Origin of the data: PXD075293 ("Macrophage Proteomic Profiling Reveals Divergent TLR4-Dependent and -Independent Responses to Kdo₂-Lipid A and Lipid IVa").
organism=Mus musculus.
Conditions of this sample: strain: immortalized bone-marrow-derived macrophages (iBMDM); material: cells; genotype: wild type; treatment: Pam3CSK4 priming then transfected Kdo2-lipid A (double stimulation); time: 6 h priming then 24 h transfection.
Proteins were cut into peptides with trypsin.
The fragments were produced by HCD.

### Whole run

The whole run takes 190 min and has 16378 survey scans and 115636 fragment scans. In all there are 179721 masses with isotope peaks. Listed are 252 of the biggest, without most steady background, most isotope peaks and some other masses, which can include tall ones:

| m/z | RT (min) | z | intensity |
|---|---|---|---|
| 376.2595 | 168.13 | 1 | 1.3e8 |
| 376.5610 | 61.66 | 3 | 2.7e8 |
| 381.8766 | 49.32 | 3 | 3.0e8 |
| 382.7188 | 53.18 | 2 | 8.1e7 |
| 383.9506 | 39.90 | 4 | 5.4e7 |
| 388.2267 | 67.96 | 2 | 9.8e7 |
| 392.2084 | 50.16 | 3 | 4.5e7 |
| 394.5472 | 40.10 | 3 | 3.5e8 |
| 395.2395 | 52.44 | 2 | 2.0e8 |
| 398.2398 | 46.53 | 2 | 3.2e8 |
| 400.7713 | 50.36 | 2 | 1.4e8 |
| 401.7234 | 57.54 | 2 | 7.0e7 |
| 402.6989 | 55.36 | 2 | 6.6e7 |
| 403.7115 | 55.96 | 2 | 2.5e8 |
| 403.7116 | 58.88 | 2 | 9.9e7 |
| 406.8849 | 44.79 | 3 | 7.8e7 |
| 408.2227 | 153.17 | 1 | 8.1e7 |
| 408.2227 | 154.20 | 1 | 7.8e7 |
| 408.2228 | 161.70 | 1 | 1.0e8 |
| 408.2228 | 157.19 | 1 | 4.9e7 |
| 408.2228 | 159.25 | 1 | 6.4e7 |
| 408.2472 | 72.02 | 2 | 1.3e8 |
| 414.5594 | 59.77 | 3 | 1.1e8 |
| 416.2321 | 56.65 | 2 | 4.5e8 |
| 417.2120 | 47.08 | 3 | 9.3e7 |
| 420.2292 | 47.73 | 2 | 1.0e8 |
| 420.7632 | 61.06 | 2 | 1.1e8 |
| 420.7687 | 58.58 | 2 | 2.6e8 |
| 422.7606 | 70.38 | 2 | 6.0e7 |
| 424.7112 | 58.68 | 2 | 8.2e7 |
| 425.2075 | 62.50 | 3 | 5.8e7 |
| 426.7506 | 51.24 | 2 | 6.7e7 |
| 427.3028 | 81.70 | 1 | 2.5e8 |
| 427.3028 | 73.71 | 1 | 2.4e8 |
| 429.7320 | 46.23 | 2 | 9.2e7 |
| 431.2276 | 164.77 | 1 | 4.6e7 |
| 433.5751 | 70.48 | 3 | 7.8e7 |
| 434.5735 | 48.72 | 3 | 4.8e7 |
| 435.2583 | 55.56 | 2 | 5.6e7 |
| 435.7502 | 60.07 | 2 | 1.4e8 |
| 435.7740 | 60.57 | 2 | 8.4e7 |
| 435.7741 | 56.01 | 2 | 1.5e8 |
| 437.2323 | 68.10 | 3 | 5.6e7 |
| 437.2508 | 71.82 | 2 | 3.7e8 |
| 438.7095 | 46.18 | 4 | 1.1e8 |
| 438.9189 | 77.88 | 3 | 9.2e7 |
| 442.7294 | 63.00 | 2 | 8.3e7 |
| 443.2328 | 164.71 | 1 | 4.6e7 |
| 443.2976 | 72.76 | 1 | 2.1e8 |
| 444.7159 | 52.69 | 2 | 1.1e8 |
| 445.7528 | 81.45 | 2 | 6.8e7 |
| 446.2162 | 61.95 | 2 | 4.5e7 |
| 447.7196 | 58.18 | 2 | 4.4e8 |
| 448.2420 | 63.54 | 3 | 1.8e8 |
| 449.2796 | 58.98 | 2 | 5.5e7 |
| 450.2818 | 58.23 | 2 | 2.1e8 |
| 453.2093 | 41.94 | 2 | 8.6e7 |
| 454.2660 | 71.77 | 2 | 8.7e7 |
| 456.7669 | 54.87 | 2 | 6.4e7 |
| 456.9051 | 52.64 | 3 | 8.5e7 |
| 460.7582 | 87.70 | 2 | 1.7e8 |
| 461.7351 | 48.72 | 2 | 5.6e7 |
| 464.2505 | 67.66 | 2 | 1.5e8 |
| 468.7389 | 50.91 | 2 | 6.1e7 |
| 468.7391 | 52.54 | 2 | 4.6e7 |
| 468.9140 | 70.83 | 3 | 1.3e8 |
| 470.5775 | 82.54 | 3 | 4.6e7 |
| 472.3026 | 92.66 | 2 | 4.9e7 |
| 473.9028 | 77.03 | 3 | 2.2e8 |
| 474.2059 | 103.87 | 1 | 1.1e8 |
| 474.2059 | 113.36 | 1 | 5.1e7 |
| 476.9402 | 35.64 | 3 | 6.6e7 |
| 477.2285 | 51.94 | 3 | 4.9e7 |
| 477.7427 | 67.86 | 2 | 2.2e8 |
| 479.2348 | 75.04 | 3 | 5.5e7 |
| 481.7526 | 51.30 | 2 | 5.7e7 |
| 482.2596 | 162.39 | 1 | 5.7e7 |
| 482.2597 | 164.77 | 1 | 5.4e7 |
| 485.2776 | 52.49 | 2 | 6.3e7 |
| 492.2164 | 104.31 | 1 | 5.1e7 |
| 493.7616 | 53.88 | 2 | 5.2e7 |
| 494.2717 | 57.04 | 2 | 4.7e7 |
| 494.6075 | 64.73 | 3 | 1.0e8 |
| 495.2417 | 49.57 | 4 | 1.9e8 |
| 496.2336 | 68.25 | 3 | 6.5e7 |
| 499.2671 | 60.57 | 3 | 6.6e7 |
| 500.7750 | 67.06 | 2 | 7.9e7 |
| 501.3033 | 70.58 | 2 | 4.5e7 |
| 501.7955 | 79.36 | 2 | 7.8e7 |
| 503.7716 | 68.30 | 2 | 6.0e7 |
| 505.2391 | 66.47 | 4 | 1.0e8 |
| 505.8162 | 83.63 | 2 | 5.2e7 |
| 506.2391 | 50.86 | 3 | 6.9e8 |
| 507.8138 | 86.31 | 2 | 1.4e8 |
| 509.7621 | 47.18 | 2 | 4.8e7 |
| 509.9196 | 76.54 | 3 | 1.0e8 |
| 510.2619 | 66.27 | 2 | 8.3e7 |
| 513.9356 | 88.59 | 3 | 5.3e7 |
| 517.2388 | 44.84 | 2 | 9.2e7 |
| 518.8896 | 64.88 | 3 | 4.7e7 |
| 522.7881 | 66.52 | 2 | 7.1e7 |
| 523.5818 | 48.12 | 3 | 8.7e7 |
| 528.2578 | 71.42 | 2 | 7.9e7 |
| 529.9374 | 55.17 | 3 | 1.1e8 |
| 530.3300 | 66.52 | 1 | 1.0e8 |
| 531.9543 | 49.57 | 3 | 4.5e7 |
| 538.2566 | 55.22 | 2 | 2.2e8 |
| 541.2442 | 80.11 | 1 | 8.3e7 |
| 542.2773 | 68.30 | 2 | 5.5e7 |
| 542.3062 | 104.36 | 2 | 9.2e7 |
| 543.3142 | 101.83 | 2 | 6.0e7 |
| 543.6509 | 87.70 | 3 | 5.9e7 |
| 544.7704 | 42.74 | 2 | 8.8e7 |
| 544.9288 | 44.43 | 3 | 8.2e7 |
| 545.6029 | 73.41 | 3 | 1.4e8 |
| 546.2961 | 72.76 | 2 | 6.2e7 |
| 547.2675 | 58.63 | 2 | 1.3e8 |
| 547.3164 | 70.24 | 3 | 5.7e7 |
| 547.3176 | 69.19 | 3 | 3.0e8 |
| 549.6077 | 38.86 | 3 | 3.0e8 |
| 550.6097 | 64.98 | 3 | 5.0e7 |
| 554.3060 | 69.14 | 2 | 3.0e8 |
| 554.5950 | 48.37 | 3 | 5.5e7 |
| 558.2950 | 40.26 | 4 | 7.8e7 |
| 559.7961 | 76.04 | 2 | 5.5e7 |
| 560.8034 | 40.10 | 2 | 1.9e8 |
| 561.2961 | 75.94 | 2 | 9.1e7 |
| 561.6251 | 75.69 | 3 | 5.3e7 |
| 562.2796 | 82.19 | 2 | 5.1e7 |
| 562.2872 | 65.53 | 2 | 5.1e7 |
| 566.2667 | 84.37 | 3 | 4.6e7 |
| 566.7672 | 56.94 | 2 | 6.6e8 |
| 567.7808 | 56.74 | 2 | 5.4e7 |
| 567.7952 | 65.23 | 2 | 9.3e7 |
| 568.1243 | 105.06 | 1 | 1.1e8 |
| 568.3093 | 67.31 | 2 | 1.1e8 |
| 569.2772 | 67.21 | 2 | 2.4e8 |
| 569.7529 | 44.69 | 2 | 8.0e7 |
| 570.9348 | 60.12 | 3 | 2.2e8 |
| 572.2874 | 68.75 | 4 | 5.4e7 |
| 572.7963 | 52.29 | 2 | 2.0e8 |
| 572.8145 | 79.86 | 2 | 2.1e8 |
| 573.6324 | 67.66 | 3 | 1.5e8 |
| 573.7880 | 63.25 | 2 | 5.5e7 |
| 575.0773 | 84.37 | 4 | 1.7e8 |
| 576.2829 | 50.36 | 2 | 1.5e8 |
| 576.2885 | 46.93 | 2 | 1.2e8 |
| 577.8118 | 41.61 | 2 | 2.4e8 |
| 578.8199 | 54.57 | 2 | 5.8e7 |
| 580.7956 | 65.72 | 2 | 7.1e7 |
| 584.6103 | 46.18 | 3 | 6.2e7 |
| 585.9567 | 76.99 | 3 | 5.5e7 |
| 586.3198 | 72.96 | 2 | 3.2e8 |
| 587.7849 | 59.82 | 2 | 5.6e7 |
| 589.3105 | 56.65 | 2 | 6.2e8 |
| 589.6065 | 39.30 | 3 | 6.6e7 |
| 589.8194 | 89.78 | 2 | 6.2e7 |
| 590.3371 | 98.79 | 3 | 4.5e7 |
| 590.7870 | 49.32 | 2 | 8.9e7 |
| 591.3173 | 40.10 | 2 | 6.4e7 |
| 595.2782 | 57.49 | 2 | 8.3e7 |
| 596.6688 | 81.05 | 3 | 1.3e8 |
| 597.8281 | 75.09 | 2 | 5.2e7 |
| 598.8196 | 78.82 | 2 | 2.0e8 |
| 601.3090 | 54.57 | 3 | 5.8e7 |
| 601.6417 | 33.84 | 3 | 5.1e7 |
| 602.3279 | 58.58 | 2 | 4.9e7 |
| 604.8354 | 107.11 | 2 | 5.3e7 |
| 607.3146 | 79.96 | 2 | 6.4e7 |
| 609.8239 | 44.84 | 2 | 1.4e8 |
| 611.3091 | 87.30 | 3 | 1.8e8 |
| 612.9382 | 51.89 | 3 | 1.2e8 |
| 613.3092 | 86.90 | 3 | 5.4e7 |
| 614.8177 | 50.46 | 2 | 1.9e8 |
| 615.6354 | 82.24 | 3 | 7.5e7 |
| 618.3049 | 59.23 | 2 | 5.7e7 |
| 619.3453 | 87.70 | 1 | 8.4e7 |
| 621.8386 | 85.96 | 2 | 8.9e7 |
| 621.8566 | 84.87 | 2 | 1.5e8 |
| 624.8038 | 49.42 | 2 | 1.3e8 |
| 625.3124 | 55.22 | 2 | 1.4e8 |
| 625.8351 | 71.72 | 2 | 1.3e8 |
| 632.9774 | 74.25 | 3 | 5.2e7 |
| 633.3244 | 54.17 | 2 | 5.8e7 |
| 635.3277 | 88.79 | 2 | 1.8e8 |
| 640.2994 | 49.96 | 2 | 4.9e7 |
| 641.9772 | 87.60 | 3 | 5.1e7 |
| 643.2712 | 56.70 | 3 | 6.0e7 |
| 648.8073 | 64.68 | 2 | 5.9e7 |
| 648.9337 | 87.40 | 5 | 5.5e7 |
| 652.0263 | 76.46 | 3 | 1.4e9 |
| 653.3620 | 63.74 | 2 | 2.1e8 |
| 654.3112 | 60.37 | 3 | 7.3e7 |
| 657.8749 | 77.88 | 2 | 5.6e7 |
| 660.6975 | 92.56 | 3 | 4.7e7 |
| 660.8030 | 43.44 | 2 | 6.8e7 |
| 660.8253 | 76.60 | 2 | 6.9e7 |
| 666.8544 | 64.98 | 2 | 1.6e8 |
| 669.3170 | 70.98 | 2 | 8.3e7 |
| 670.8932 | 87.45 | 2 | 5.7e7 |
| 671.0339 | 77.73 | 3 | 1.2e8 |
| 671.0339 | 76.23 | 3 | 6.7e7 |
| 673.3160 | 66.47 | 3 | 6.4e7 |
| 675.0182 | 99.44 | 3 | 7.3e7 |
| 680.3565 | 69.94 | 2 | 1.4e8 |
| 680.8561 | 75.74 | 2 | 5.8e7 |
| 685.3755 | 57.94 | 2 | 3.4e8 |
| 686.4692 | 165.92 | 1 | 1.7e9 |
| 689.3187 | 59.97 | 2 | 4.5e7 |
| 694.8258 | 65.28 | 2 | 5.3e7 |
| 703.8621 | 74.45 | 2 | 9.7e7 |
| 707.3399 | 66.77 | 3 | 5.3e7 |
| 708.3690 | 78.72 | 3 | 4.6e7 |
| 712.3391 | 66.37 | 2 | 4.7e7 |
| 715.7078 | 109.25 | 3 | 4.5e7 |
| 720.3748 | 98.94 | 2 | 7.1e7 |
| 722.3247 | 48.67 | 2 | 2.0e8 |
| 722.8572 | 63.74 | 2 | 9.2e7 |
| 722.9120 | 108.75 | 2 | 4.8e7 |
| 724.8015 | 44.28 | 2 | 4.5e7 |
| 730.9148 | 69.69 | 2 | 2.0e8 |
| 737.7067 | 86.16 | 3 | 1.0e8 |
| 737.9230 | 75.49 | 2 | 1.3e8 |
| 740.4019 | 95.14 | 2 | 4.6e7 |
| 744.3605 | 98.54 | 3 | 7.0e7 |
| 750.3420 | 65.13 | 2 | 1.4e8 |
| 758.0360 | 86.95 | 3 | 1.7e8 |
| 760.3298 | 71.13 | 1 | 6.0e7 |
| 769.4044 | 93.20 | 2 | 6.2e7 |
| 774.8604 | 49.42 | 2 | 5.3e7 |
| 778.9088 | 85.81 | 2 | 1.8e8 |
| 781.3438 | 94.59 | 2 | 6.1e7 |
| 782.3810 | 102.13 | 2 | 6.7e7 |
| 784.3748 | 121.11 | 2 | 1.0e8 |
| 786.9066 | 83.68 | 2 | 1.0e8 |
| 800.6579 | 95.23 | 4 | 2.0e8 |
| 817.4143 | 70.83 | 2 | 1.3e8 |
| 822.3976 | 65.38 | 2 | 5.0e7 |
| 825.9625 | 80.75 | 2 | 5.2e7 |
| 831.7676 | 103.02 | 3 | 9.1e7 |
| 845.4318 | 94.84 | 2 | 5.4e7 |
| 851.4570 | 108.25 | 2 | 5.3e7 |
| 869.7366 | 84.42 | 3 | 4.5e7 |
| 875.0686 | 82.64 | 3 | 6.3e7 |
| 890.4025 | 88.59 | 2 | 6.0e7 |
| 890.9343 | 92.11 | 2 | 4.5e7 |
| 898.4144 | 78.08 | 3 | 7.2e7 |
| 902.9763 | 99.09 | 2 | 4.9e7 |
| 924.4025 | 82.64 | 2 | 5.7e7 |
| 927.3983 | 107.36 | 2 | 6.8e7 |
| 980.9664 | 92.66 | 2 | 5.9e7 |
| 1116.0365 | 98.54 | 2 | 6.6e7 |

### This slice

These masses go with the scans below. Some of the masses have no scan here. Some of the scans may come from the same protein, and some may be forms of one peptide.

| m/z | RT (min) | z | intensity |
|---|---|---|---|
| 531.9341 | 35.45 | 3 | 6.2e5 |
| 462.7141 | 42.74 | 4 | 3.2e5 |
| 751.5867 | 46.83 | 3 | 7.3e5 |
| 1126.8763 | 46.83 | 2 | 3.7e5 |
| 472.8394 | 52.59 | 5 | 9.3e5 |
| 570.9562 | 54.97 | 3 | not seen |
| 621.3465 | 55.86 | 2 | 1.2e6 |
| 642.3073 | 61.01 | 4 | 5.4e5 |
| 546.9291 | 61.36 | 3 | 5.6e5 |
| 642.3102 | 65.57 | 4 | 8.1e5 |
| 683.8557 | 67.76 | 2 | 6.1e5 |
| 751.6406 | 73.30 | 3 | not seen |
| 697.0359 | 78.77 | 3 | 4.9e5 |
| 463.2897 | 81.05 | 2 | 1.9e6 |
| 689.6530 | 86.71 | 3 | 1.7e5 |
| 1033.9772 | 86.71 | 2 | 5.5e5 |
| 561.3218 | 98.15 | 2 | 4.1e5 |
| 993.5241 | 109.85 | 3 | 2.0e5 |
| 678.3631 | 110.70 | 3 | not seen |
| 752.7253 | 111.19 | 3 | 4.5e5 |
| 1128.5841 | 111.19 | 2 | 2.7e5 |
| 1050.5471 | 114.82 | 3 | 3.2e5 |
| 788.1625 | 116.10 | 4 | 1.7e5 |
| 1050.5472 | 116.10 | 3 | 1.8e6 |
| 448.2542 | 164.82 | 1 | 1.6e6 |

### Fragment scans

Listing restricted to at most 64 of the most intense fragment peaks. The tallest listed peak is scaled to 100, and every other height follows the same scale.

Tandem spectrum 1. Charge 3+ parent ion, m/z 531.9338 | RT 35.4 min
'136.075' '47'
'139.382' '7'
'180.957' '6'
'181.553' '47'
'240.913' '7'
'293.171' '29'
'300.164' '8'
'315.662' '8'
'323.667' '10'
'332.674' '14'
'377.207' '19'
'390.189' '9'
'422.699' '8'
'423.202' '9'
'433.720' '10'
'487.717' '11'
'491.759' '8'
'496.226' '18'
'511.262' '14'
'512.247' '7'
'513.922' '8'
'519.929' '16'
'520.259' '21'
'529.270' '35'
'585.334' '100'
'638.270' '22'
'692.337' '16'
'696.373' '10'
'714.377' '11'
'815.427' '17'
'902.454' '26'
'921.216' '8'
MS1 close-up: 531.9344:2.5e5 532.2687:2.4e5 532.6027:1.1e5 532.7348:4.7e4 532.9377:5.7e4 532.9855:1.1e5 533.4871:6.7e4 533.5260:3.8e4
Fragment assignments:
- 585.334: y5
- 136.075: imm Y
- 529.270: b4
- 293.171: y5++
- 902.454: y8
- 496.226: b8-H2O++
- 815.427: y7
- 692.337: b5
- 511.262: b4-H2O
- 714.377: y6
- 696.373: y6-H2O
- 390.189: b6++
- 300.164: b2
- 512.247: b4-NH3
Best match: [Carbamidomethyl]-NKQTYSTEPNNLK [medium]; else NK[Carbamidomethyl]QTYSTEPNNLK [very low]

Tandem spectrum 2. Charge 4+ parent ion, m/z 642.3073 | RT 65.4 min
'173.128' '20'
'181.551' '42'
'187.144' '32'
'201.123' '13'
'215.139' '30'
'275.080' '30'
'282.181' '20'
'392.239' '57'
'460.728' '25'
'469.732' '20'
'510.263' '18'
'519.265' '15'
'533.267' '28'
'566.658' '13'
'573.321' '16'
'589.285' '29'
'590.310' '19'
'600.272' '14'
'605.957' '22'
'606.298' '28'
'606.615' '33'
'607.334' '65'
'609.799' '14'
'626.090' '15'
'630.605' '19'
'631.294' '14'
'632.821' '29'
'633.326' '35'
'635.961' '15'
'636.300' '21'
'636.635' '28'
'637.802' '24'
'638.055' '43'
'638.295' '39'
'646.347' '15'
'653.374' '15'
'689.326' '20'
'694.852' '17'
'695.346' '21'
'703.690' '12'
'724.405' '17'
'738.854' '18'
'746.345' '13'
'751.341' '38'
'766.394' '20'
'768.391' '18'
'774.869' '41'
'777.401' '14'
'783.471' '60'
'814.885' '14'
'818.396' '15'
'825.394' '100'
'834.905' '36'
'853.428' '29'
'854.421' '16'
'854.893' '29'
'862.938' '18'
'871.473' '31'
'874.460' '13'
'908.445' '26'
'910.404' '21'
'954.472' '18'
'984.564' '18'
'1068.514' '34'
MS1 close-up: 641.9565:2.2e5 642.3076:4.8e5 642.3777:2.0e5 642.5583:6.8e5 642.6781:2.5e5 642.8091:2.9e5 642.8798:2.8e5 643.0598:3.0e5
Fragment assignments:
- 638.055: p-NH3++++
- 751.341: b6
- 834.905: y13++
- 589.285: y9-H2O++
- 533.267: y4
- 908.445: y14++
- 460.728: y7-H2O++
- 637.802: p-H2O++++
- 605.957: y14+++
- 469.732: y7++
- 768.391: y12-H2O++
- 646.347: y5
- 777.401: y12++
- 814.885: b13++
Best match: [Carbamidomethyl]-HQEGEIFDTEKEKYEITEQR [very low]; else H[Carbamidomethyl]QEGEIFDTEKEKYEITEQR [very low]; else HQEGE[Carbamidomethyl]IFDTEKEKYEITEQR [very low]

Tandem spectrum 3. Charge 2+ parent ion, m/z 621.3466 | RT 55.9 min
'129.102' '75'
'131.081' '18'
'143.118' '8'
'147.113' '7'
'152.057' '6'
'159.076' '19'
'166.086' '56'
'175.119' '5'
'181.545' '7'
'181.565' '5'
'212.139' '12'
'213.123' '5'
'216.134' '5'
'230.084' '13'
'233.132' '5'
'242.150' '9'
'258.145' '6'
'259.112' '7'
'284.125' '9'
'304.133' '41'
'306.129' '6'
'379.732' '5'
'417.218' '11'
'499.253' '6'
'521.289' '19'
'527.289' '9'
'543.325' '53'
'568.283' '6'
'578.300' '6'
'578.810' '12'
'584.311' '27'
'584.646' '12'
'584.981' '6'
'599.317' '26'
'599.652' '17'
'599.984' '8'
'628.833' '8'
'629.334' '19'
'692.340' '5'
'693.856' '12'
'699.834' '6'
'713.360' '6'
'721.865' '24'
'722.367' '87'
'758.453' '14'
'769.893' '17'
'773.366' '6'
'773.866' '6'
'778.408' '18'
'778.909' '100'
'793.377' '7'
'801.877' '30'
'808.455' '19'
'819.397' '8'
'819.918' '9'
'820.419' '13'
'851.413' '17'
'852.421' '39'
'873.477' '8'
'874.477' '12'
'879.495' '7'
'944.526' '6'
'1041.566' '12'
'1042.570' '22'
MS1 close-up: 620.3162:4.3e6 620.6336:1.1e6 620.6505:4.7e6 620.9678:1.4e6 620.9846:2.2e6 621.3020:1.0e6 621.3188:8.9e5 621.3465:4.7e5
Fragment assignments: none made
Best match: unknown

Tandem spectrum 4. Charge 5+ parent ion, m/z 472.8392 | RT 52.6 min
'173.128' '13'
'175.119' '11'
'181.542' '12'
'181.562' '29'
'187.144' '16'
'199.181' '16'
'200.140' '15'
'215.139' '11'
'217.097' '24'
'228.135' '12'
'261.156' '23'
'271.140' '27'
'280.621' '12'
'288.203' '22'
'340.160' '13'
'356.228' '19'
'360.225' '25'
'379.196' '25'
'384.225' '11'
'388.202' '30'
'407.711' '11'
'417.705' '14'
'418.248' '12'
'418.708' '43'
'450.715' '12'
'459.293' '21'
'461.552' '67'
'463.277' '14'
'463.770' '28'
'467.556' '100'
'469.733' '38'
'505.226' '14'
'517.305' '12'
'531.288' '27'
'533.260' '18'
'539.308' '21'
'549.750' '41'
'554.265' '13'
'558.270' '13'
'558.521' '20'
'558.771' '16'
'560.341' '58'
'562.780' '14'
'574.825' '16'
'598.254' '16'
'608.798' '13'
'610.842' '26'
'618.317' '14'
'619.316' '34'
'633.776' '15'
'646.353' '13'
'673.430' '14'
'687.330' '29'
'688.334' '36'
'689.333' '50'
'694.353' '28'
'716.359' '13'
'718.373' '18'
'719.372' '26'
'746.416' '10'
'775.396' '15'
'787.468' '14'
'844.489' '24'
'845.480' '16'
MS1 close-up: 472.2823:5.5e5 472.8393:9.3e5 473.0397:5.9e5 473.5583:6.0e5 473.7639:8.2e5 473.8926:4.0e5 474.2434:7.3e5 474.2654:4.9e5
Fragment assignments:
- 549.750: y8++
- 469.733: y7++
- 388.202: y6++
- 379.196: y6-H2O++
- 539.308: b9++
- 356.228: GIK[Carbamidomethyl] internal
- 574.825: b10++
- 598.254: y9-NH3++
- 187.144: a2
- 775.396: y6
- 633.776: y10-NH3++
- 646.353: y5
- 517.305: y4
- 215.139: b2
- 175.119: y1
Best match: LTGIK[Carbamidomethyl]HELQANC[Carbamidomethyl]YEEVKDR [very low]; else LTGIKH[Carbamidomethyl]ELQANC[Carbamidomethyl]YEEVKDR [very low]; else LTGIKHE[Carbamidomethyl]LQANC[Carbamidomethyl]YEEVKDR [very low]; else [Carbamidomethyl]-LTGIKHELQANC[Carbamidomethyl]YEEVKDR [very low]

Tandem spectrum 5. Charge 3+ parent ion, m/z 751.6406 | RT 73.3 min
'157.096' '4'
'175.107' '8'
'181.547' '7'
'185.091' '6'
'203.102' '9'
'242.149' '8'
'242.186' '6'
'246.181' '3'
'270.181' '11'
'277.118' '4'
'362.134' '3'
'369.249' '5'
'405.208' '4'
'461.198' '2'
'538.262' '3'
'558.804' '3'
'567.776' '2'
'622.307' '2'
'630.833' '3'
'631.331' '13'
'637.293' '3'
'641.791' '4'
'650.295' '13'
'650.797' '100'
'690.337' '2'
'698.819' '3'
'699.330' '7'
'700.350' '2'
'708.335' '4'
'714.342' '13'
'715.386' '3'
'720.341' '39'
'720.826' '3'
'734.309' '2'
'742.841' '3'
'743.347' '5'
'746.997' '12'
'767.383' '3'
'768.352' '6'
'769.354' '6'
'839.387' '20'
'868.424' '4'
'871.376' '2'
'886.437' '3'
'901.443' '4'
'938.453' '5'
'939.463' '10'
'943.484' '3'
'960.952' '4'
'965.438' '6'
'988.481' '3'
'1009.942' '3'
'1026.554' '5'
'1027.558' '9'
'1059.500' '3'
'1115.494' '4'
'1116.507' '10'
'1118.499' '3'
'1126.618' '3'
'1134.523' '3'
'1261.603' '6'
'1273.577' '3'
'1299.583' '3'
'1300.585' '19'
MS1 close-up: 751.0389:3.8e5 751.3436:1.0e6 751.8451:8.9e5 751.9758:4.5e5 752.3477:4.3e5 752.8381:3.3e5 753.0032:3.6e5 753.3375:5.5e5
Fragment assignments: none made
Best match: unassigned

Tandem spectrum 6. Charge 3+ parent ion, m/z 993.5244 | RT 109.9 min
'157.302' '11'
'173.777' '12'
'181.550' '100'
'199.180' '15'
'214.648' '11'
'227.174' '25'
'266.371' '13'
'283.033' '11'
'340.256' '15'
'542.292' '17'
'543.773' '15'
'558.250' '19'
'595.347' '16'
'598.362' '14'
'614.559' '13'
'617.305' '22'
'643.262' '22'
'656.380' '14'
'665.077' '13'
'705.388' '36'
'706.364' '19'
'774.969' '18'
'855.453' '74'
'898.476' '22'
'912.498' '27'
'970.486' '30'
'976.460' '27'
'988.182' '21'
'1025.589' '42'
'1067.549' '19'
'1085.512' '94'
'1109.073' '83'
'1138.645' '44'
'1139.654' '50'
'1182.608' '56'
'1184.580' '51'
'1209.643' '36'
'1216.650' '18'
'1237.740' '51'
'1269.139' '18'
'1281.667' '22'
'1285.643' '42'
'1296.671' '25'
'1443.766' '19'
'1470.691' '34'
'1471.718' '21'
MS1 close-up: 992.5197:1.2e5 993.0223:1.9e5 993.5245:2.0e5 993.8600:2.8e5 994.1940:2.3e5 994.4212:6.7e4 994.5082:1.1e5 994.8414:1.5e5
Fragment assignments:
- 1085.512: y9
- 855.453: y7
- 1182.608: y22-NH3++
- 1184.580: y10
- 1237.740: b11
- 1285.643: y11
- 1025.589: b9
- 705.388: b13++
- 1470.691: y13
- 970.486: y8
- 912.498: b8
- 227.174: b2
- 595.347: y5
- 199.180: a2
- 340.256: b3
Best match: IILEEGKEILVGDVGQTVDDPYTTFVK [high]

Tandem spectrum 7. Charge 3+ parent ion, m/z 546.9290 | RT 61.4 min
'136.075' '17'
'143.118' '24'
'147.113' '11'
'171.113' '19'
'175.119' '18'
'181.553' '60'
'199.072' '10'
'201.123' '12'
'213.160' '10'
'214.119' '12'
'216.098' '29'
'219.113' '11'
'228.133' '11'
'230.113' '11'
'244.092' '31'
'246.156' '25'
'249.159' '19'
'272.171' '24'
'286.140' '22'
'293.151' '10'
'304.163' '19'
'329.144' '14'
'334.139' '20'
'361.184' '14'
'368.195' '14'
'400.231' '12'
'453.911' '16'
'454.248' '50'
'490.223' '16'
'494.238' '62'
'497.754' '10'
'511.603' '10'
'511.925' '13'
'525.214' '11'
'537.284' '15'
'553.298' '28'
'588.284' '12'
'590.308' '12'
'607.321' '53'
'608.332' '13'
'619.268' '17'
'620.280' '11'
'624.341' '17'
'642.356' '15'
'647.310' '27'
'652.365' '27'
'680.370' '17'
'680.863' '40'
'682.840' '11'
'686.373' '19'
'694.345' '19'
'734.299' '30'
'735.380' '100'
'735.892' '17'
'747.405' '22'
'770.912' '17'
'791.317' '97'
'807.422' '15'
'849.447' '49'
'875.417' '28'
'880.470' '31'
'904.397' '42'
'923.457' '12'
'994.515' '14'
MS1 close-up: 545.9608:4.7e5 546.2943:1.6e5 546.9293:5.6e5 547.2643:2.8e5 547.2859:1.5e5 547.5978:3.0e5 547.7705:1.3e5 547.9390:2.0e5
Fragment assignments:
- 735.380: b6
- 791.317: y7
- 494.238: b4
- 607.321: b5
- 904.397: y8
- 734.299: y6
- 246.156: y2
- 286.140: LGD internal
- 304.163: b5++
- 175.119: y1
- 619.268: y5
- 490.223: y4
- 361.184: y3
- 368.195: b6++
Best match: HLQDLQLGDEEDAR [high]

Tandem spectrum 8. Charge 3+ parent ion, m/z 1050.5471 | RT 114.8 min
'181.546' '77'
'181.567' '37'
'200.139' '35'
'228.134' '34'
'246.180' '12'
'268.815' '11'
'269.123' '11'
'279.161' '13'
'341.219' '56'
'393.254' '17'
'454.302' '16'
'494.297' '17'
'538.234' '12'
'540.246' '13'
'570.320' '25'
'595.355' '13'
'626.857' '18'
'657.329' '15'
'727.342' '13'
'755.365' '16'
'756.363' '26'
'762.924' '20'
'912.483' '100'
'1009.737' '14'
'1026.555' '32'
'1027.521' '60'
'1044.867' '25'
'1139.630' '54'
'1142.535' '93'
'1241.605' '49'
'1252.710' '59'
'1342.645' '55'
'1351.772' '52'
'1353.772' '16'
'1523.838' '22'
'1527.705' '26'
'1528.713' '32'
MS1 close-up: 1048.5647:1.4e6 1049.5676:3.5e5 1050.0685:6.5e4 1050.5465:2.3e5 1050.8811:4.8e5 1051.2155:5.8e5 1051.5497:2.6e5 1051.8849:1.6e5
Fragment assignments: none made
Best match: no confident match

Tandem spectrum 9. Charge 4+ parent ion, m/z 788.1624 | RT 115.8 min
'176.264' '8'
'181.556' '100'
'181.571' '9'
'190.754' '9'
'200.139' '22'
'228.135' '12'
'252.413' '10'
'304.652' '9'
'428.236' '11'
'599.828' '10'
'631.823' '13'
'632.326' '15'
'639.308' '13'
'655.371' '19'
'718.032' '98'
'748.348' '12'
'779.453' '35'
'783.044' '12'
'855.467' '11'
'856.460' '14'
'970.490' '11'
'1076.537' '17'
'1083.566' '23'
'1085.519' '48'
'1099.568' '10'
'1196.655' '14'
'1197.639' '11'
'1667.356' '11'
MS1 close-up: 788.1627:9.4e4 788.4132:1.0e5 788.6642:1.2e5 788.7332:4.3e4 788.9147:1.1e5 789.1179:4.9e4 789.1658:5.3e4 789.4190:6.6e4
Fragment assignments:
- 1085.519: y9
- 1083.566: b9
- 200.139: a2
- 655.371: b11++
- 1196.655: b10
- 228.135: b2
- 428.236: y7++
- 855.467: y7
- 970.490: y8
Best match: NIILEEGK[Carbamidomethyl]EILVGDVGQTVDDPYTTFVK [very low]; else NIILEE[Carbamidomethyl]GKEILVGDVGQTVDDPYTTFVK [very low]; else NIILEEGKE[Carbamidomethyl]ILVGDVGQTVDDPYTTFVK [very low]; else NIILE[Carbamidomethyl]EGKEILVGDVGQTVDDPYTTFVK [very low]

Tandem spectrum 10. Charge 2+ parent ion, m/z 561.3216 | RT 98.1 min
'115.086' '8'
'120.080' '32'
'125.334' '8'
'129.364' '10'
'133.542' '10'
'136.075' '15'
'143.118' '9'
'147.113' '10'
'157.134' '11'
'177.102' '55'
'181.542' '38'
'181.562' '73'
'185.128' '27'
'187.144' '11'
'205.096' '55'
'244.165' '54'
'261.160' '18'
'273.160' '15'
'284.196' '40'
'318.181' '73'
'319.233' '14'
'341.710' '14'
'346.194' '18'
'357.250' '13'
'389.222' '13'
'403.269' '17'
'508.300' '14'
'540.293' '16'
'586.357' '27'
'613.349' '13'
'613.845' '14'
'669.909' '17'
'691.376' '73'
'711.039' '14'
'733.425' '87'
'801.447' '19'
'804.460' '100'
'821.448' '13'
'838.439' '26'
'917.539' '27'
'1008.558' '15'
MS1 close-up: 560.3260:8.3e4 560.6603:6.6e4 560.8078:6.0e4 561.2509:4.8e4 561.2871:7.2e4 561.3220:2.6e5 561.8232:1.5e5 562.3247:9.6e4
Fragment assignments:
- 804.460: y7
- 733.425: y6
- 318.181: b3
- 177.102: a2
- 205.096: b2
- 244.165: y2
- 120.080: imm F
- 185.128: LA internal
- 586.357: y5
- 917.539: y8
- 261.160: FL internal
- 357.250: y3
- 389.222: b4
- 157.134: LA-CO internal
- 147.113: y1
Best match: GFLAFTQLPK [high]

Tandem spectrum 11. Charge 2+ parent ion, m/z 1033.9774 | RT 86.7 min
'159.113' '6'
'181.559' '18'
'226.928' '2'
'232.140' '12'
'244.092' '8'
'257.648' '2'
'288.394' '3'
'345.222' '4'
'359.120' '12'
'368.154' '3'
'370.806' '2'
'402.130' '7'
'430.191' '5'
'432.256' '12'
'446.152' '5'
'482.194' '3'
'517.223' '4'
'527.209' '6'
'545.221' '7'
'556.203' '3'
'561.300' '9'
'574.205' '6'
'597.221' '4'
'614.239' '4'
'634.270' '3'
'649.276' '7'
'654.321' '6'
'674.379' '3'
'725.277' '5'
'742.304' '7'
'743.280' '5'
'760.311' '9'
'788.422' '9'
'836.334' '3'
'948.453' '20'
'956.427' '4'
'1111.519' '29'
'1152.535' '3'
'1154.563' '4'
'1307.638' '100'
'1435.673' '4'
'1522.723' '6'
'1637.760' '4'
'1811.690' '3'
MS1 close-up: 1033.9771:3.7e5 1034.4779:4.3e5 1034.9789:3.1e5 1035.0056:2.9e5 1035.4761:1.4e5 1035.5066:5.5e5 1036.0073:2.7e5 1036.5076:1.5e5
Fragment assignments:
- 1307.638: y11
- 1111.519: y9
- 948.453: y8
- 359.120: DQD internal
- 432.256: y4
- 232.140: y2
- 760.311: b7
- 788.422: y7
- 561.300: y5
- 244.092: DQ internal
- 545.221: b5
- 742.304: b7-H2O
- 1522.723: y13
- 654.321: y11++
- 159.113: a2
- 527.209: b5-H2O
- 743.280: b7-NH3
- 430.191: b4
- 446.152: DQDS internal
- 345.222: y3
- 1637.760: y14
- 517.223: a5
- 1435.673: y12
- 956.427: b9
- 614.239: b6-H2O
- 674.379: y6
Best match: SVDQDSQPVYC[Carbamidomethyl]NLESLGR [high]

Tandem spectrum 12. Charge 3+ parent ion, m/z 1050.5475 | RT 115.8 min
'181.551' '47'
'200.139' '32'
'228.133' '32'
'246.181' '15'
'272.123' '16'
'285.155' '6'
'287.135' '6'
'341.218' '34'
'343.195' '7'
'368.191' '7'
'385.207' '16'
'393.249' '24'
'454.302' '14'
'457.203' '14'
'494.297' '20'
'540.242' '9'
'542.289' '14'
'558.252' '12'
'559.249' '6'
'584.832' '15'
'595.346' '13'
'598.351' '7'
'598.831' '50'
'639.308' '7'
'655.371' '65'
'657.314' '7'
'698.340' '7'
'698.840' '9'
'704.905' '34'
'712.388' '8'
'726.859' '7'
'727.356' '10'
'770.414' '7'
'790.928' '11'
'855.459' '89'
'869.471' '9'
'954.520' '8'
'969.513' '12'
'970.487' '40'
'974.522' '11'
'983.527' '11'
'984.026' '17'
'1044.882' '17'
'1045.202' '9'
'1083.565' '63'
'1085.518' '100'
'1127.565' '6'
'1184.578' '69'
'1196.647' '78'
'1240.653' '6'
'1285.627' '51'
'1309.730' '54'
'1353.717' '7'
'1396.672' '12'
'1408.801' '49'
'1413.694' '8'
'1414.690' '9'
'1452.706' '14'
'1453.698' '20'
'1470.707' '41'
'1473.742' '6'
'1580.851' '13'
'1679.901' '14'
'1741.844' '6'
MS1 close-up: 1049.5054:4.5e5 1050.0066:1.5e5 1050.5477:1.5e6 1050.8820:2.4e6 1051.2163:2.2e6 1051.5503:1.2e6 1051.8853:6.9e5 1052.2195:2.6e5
Relative to scan 6, the neutral mass is about 171.07 Da heavier. The peaks in common include that scan's y5, y7, y8, y9, y10, y11 and y13. Moved by the same mass, divided by the ion's charge: scan 6's b8 to 1083.565 (b9 here), b9 to 1196.647 (b10 here), b11 to 1408.801 (b12 here), b13++ to 790.928 (b14++ here).
Fragment assignments:
- 1085.518: y9
- 855.459: y7
- 1196.647: b10
- 1184.578: y10
- 655.371: b11++
- 1083.565: b9
- 1309.730: b11
- 1285.627: y11
- 598.831: b10++
- 1408.801: b12
- 1470.707: y13
- 970.487: y8
- 341.218: b3
- 704.905: b12++
- 228.133: b2
- 200.139: a2
- 393.249: y3
- 494.297: y4
- 984.026: b18++ isotope
- 272.123: VGD internal
- 385.207: LVGD internal
- 246.181: y2
- 454.302: b4
- 542.289: b9++
- 595.346: y5
- 1580.851: b14
- 1396.672: y12-NH3
- 790.928: b14++
- 983.527: b18++
- 974.522: b18-H2O++
- 727.356: y13-H2O++ isotope
- 698.840: y12-NH3++
- 1414.690: y12 isotope
- 954.520: b8
- 1413.694: y12
- 712.388: b6
- 698.340: y12-H2O++
- 726.859: y13-H2O++
- 287.135: GQT internal
- 285.155: VGQ internal
Best match: NIILEEGK[Carbamidomethyl]EILVGDVGQTVDDPYTTFVK [low]; else NIILEEGKE[Carbamidomethyl]ILVGDVGQTVDDPYTTFVK [very low]

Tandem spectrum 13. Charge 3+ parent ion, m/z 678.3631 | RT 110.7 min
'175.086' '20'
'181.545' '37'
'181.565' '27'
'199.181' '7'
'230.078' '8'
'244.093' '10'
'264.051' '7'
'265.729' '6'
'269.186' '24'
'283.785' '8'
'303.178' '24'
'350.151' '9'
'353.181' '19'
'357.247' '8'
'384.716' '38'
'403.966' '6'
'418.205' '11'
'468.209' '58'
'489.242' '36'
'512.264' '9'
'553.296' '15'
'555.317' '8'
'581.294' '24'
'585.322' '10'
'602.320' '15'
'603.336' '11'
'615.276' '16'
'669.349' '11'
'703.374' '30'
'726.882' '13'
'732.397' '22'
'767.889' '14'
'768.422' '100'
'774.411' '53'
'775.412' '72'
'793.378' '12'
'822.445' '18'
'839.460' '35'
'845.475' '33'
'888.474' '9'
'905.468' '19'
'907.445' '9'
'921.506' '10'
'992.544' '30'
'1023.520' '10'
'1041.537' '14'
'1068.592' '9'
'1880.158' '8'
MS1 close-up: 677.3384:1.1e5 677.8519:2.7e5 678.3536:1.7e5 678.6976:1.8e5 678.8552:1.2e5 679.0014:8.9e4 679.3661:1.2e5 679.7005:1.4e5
Fragment assignments:
- 768.422: y7
- 774.411: y13++
- 384.716: y7++
- 839.460: y8
- 845.475: b7
- 992.544: b8
- 732.397: b6
- 822.445: y8-NH3
- 1041.537: y9
- 1023.520: y9-H2O
- 585.322: b5
- 512.264: y9-H2O++
- 888.474: y15++
- 357.247: y3
Best match: KEDLVFIFW[Oxidation]APENAPLK [fairly high]

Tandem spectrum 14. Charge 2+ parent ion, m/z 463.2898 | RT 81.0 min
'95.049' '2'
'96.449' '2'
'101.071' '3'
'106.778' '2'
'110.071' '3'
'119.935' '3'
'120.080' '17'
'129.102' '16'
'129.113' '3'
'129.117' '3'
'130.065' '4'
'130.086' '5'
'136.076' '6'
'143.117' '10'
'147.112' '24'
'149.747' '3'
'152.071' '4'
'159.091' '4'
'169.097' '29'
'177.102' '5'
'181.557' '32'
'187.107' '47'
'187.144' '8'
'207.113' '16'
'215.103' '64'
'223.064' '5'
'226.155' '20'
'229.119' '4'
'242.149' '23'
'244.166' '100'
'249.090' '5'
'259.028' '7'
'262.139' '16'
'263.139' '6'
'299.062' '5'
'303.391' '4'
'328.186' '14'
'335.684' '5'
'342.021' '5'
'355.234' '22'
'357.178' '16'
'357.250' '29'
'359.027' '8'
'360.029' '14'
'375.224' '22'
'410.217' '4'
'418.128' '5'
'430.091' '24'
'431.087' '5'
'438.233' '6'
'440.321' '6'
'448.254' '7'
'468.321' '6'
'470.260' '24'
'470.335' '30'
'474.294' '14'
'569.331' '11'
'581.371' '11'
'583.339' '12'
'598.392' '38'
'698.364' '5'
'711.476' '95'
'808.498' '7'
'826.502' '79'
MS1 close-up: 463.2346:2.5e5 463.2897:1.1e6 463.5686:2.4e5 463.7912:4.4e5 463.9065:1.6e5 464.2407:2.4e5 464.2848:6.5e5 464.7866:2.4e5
Fragment assignments:
- 244.166: y2
- 711.476: y6
- 826.502: y7
- 215.103: b2
- 187.107: a2
- 598.392: y5
- 470.335: y4
- 357.250: y3
- 147.112: y1
- 470.260: DLQI internal
- 242.149: LQ internal
- 355.234: LQI internal
- 226.155: y2-H2O
- 357.178: DLQ internal
- 129.102: y1-H2O
- 328.186: b3
- 581.371: y5-NH3
- 569.331: b5
- 808.498: y7-H2O
- 438.233: b4-H2O
- 468.321: LQIL internal
- 130.086: y1-NH3
- 229.119: DL internal
- 101.071: imm Q
Best match: VDLQILPK [high]

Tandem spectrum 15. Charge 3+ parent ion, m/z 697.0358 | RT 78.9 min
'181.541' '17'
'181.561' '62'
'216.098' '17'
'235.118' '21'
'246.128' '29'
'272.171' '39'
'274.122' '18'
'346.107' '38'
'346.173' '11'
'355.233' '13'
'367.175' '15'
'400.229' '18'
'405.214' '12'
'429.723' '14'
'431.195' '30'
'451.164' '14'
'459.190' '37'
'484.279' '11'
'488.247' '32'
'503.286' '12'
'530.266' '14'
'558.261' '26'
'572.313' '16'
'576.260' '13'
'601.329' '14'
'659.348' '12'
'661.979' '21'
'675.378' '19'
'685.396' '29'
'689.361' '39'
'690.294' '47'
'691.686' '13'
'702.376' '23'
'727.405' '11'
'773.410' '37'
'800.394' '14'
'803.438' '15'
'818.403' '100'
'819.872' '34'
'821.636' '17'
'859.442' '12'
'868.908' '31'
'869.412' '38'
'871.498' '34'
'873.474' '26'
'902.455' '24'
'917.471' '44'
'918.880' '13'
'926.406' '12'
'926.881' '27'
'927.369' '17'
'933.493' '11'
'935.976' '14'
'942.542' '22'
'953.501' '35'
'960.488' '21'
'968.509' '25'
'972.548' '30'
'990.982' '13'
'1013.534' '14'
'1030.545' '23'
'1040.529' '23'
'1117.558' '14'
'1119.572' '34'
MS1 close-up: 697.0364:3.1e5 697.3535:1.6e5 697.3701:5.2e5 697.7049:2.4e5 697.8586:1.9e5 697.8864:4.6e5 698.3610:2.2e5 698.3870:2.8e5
Fragment assignments:
- 272.171: y2
- 773.410: y7
- 488.247: y4
- 972.548: b9
- 873.474: b8
- 902.455: y8
- 702.376: y6
- 1117.558: y10
- 601.329: y5
Best match: LLHPSPDLVSQEATLSEPR [fairly high]
Likely also present: LIQSPEPLDLNR (2+), giving b3 355.233, y6 727.405, y8 953.501, y9 1040.529

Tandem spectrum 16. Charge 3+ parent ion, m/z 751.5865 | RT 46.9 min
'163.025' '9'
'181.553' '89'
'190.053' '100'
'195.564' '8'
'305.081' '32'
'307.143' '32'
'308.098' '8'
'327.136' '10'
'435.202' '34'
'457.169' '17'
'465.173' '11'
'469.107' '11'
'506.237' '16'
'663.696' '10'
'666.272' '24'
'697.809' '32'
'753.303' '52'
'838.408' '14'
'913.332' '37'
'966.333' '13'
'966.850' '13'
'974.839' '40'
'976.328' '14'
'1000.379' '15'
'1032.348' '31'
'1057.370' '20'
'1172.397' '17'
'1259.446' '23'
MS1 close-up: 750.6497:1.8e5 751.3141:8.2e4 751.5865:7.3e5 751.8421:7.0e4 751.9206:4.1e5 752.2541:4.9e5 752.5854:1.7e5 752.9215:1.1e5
Fragment assignments:
- 190.053: b1
- 753.303: y7
- 974.839: y18++
- 913.332: y8
- 435.202: y4
- 305.081: b2
- 307.143: y2
- 1032.348: y19++
- 666.272: y6
- 1259.446: y12
- 457.169: y8++
- 506.237: y5
- 966.333: y18-NH3++
Best match: [Acetyl]-M[Oxidation]DPNC[Carbamidomethyl]SC[Carbamidomethyl]ASDGSC[Carbamidomethyl]SC[Carbamidomethyl]AGAC[Carbamidomethyl]K [high]

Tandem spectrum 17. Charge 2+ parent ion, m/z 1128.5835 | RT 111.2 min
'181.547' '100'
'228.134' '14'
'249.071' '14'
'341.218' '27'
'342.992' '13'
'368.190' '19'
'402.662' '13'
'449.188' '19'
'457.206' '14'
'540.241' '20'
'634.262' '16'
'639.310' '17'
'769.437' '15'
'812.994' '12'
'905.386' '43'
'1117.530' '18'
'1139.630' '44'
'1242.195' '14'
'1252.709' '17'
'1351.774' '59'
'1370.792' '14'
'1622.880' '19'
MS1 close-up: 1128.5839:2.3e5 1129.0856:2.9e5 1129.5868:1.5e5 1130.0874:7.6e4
Fragment assignments:
- 1351.774: b12
- 1139.630: b10
- 905.386: y9
- 341.218: b3
- 1622.880: b15
- 449.188: y4
- 1117.530: y11
- 1252.709: b11
- 634.262: y6
- 228.134: b2
- 249.071: y2
Best match: NIILEEGKEILVGDVGQTVDD [fairly high]

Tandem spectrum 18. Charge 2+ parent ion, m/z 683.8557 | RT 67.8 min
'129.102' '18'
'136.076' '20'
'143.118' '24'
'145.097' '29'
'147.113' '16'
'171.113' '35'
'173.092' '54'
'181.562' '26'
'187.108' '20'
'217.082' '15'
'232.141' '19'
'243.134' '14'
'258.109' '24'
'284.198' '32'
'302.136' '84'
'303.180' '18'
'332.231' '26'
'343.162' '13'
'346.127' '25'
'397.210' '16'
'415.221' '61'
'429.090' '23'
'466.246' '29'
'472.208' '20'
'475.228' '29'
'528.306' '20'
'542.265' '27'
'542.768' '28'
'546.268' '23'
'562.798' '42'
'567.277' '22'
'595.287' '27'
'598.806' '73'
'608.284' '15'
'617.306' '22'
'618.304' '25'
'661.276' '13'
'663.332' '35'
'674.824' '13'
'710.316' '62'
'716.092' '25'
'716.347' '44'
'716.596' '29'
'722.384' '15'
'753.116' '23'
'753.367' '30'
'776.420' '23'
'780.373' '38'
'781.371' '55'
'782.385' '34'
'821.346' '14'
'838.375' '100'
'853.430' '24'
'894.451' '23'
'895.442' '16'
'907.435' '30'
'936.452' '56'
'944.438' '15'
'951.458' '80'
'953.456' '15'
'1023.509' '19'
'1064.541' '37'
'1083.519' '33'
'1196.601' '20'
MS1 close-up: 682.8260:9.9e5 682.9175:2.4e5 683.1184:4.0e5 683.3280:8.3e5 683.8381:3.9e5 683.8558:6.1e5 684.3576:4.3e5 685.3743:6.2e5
Fragment assignments:
- 598.806: y9++
- 936.452: y7
- 171.113: b2
- 663.332: y5
- 1083.519: y8
- 284.198: b3
- 542.768: y8++ isotope
- 542.265: y8++
- 332.231: y2
- 143.118: a2
- 776.420: y6
- 1196.601: y9
- 129.102: y1-H2O
- 147.113: y1
Best match: AVLFC[Carbamidomethyl]LSEDK[Carbamidomethyl]K [medium]

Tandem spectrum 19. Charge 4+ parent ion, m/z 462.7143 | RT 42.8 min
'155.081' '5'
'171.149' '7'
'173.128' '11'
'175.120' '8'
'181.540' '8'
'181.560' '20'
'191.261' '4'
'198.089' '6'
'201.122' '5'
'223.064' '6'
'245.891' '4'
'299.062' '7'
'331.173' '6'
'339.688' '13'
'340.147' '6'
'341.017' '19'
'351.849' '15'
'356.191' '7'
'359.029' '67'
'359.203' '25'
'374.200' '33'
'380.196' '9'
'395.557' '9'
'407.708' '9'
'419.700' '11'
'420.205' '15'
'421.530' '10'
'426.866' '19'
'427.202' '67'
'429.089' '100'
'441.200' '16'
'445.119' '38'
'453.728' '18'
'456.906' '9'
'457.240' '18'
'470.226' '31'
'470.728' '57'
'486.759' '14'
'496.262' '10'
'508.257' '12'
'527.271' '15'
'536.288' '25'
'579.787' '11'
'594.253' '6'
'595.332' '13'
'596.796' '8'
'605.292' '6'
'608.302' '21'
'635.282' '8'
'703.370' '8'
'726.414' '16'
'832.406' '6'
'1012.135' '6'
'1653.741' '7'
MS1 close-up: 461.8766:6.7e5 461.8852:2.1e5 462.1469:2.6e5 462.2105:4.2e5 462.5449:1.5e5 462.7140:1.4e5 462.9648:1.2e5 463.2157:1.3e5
Fragment assignments:
- 508.257: b4
- 407.708: y6-H2O++
- 380.196: b3
- 175.120: y1
- 703.370: y5
- 635.282: y9++
- 832.406: y6
Best match: HELQANC[Carbamidomethyl]YEEVK[Carbamidomethyl]DR [very low]; else HELQANC[Carbamidomethyl]YEE[Carbamidomethyl]VKDR [very low]; else HELQANC[Carbamidomethyl]YEEVKD[Carbamidomethyl]R [very low]

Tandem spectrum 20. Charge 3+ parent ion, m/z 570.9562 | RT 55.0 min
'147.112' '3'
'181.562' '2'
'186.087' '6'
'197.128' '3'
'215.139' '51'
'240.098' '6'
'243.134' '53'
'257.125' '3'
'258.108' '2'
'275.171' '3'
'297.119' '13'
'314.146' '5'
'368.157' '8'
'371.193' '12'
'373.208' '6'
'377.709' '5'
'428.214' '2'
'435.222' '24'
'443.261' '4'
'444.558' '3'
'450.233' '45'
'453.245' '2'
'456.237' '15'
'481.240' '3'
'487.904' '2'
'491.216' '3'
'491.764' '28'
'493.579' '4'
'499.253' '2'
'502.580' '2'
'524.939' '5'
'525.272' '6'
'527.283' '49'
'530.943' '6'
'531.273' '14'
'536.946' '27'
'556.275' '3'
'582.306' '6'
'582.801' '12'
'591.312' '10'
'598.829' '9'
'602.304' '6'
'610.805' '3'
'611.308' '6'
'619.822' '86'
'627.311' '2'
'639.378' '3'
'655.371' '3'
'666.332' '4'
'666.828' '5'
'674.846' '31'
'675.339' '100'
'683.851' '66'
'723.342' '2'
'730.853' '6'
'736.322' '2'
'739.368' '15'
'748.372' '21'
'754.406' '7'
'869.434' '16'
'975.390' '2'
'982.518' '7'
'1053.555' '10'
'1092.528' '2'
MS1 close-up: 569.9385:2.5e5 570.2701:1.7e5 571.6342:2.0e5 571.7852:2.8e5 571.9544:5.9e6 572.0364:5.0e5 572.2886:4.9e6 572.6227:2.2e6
Fragment assignments: none made
Best match: unassigned

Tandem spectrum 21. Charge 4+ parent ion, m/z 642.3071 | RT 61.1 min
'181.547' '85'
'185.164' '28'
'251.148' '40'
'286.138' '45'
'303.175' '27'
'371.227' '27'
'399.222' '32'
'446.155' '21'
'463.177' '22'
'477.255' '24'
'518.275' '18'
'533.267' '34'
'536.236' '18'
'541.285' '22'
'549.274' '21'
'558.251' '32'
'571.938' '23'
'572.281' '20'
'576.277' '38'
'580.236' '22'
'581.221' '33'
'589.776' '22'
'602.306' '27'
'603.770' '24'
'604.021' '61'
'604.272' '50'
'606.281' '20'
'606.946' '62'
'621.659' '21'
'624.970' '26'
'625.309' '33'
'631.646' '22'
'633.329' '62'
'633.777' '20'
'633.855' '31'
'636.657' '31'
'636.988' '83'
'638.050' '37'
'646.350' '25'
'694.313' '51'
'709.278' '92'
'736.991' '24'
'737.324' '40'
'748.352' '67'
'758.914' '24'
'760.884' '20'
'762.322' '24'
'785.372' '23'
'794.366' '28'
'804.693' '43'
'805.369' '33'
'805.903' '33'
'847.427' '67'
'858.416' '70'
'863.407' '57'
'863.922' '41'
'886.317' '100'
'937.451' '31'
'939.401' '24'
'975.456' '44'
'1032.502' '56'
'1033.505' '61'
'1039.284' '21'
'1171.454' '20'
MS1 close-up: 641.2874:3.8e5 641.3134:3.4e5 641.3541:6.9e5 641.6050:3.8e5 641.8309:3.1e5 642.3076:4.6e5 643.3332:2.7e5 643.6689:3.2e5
Fragment assignments:
- 863.407: y13++
- 694.313: b6
- 638.050: p-NH3++++
- 533.267: y4
- 625.309: y14+++ isotope
- 805.903: y12++
- 303.175: y2
- 624.970: y14+++
- 646.350: y5
Best match: HQEGEIFDTEKEK[Carbamidomethyl]YEITEQR [very low]; else HQEGEIFDTEK[Carbamidomethyl]EKYEITEQR [very low]; else HQEGEIFDTEKEKYE[Carbamidomethyl]ITEQR [very low]; else HQEGEIFDTEKE[Carbamidomethyl]KYEITEQR [very low]

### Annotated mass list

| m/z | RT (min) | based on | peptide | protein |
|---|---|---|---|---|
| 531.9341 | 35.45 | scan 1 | [Carbamidomethyl]-NKQTYSTEPNNLK (uncertain) | Rpl28, if the peptide is right |
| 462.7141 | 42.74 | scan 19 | HELQANC[Carbamidomethyl]YEEVK[Carbamidomethyl]DR (only a guess) | Cfl1, if the peptide is right |
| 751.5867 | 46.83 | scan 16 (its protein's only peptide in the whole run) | [Acetyl]-M[Oxidation]DPNC[Carbamidomethyl]SC[Carbamidomethyl]ASDGSC[Carbamidomethyl]SC[Carbamidomethyl]AGAC[Carbamidomethyl]K | Mt2 (rests on one peptide) |
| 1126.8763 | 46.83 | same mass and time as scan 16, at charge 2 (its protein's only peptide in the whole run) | [Acetyl]-M[Oxidation]DPNC[Carbamidomethyl]SC[Carbamidomethyl]ASDGSC[Carbamidomethyl]SC[Carbamidomethyl]AGAC[Carbamidomethyl]K | Mt2 (rests on one peptide) |
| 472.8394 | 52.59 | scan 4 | LTGIK[Carbamidomethyl]HELQANC[Carbamidomethyl]YEEVKDR (only a guess) | Cfl1, if the peptide is right |
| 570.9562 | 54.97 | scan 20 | unlabelled | - |
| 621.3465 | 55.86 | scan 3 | unlabelled | - |
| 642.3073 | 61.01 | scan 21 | HQEGEIFDTEKEK[Carbamidomethyl]YEITEQR (only a guess) | Rpl6, if the peptide is right |
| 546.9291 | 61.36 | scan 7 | HLQDLQLGDEEDAR | Bms1 |
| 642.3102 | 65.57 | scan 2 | [Carbamidomethyl]-HQEGEIFDTEKEKYEITEQR (only a guess) | Rpl6, if the peptide is right |
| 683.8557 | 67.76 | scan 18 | AVLFC[Carbamidomethyl]LSEDK[Carbamidomethyl]K (uncertain) | Cfl1, if the peptide is right |
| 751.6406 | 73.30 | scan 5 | unlabelled | - |
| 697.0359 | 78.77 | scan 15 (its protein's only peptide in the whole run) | LLHPSPDLVSQEATLSEPR | Cmip (rests on one peptide) |
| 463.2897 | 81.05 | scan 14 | VDLQILPK | Rpl6 |
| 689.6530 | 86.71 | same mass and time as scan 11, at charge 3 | SVDQDSQPVYC[Carbamidomethyl]NLESLGR | Lrrc25 |
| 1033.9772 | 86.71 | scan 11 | SVDQDSQPVYC[Carbamidomethyl]NLESLGR | Lrrc25 |
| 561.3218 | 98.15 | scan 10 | GFLAFTQLPK | Dnajc13 |
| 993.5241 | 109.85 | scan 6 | IILEEGKEILVGDVGQTVDDPYTTFVK | Cfl1 |
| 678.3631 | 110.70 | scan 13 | KEDLVFIFW[Oxidation]APENAPLK | Cfl1 |
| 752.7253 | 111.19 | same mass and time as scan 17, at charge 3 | NIILEEGKEILVGDVGQTVDD | Cfl1 |
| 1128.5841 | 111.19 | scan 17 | NIILEEGKEILVGDVGQTVDD | Cfl1 |
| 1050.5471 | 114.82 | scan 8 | unlabelled | - |
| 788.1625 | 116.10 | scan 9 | NIILEEGK[Carbamidomethyl]EILVGDVGQTVDDPYTTFVK (only a guess) | Cfl1, if the peptide is right |
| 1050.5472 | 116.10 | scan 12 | NIILEEGK[Carbamidomethyl]EILVGDVGQTVDDPYTTFVK (uncertain) | Cfl1, if the peptide is right |
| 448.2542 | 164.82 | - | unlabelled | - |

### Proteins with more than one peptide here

- Scans 6, 13 and 17: 3 peptides of Cofilin-1 (Cfl1, P18760). These scans cover residues 46-73 and 96-112 of its 166 residues. Scans 4, 9, 12, 18 and 19 may belong here too.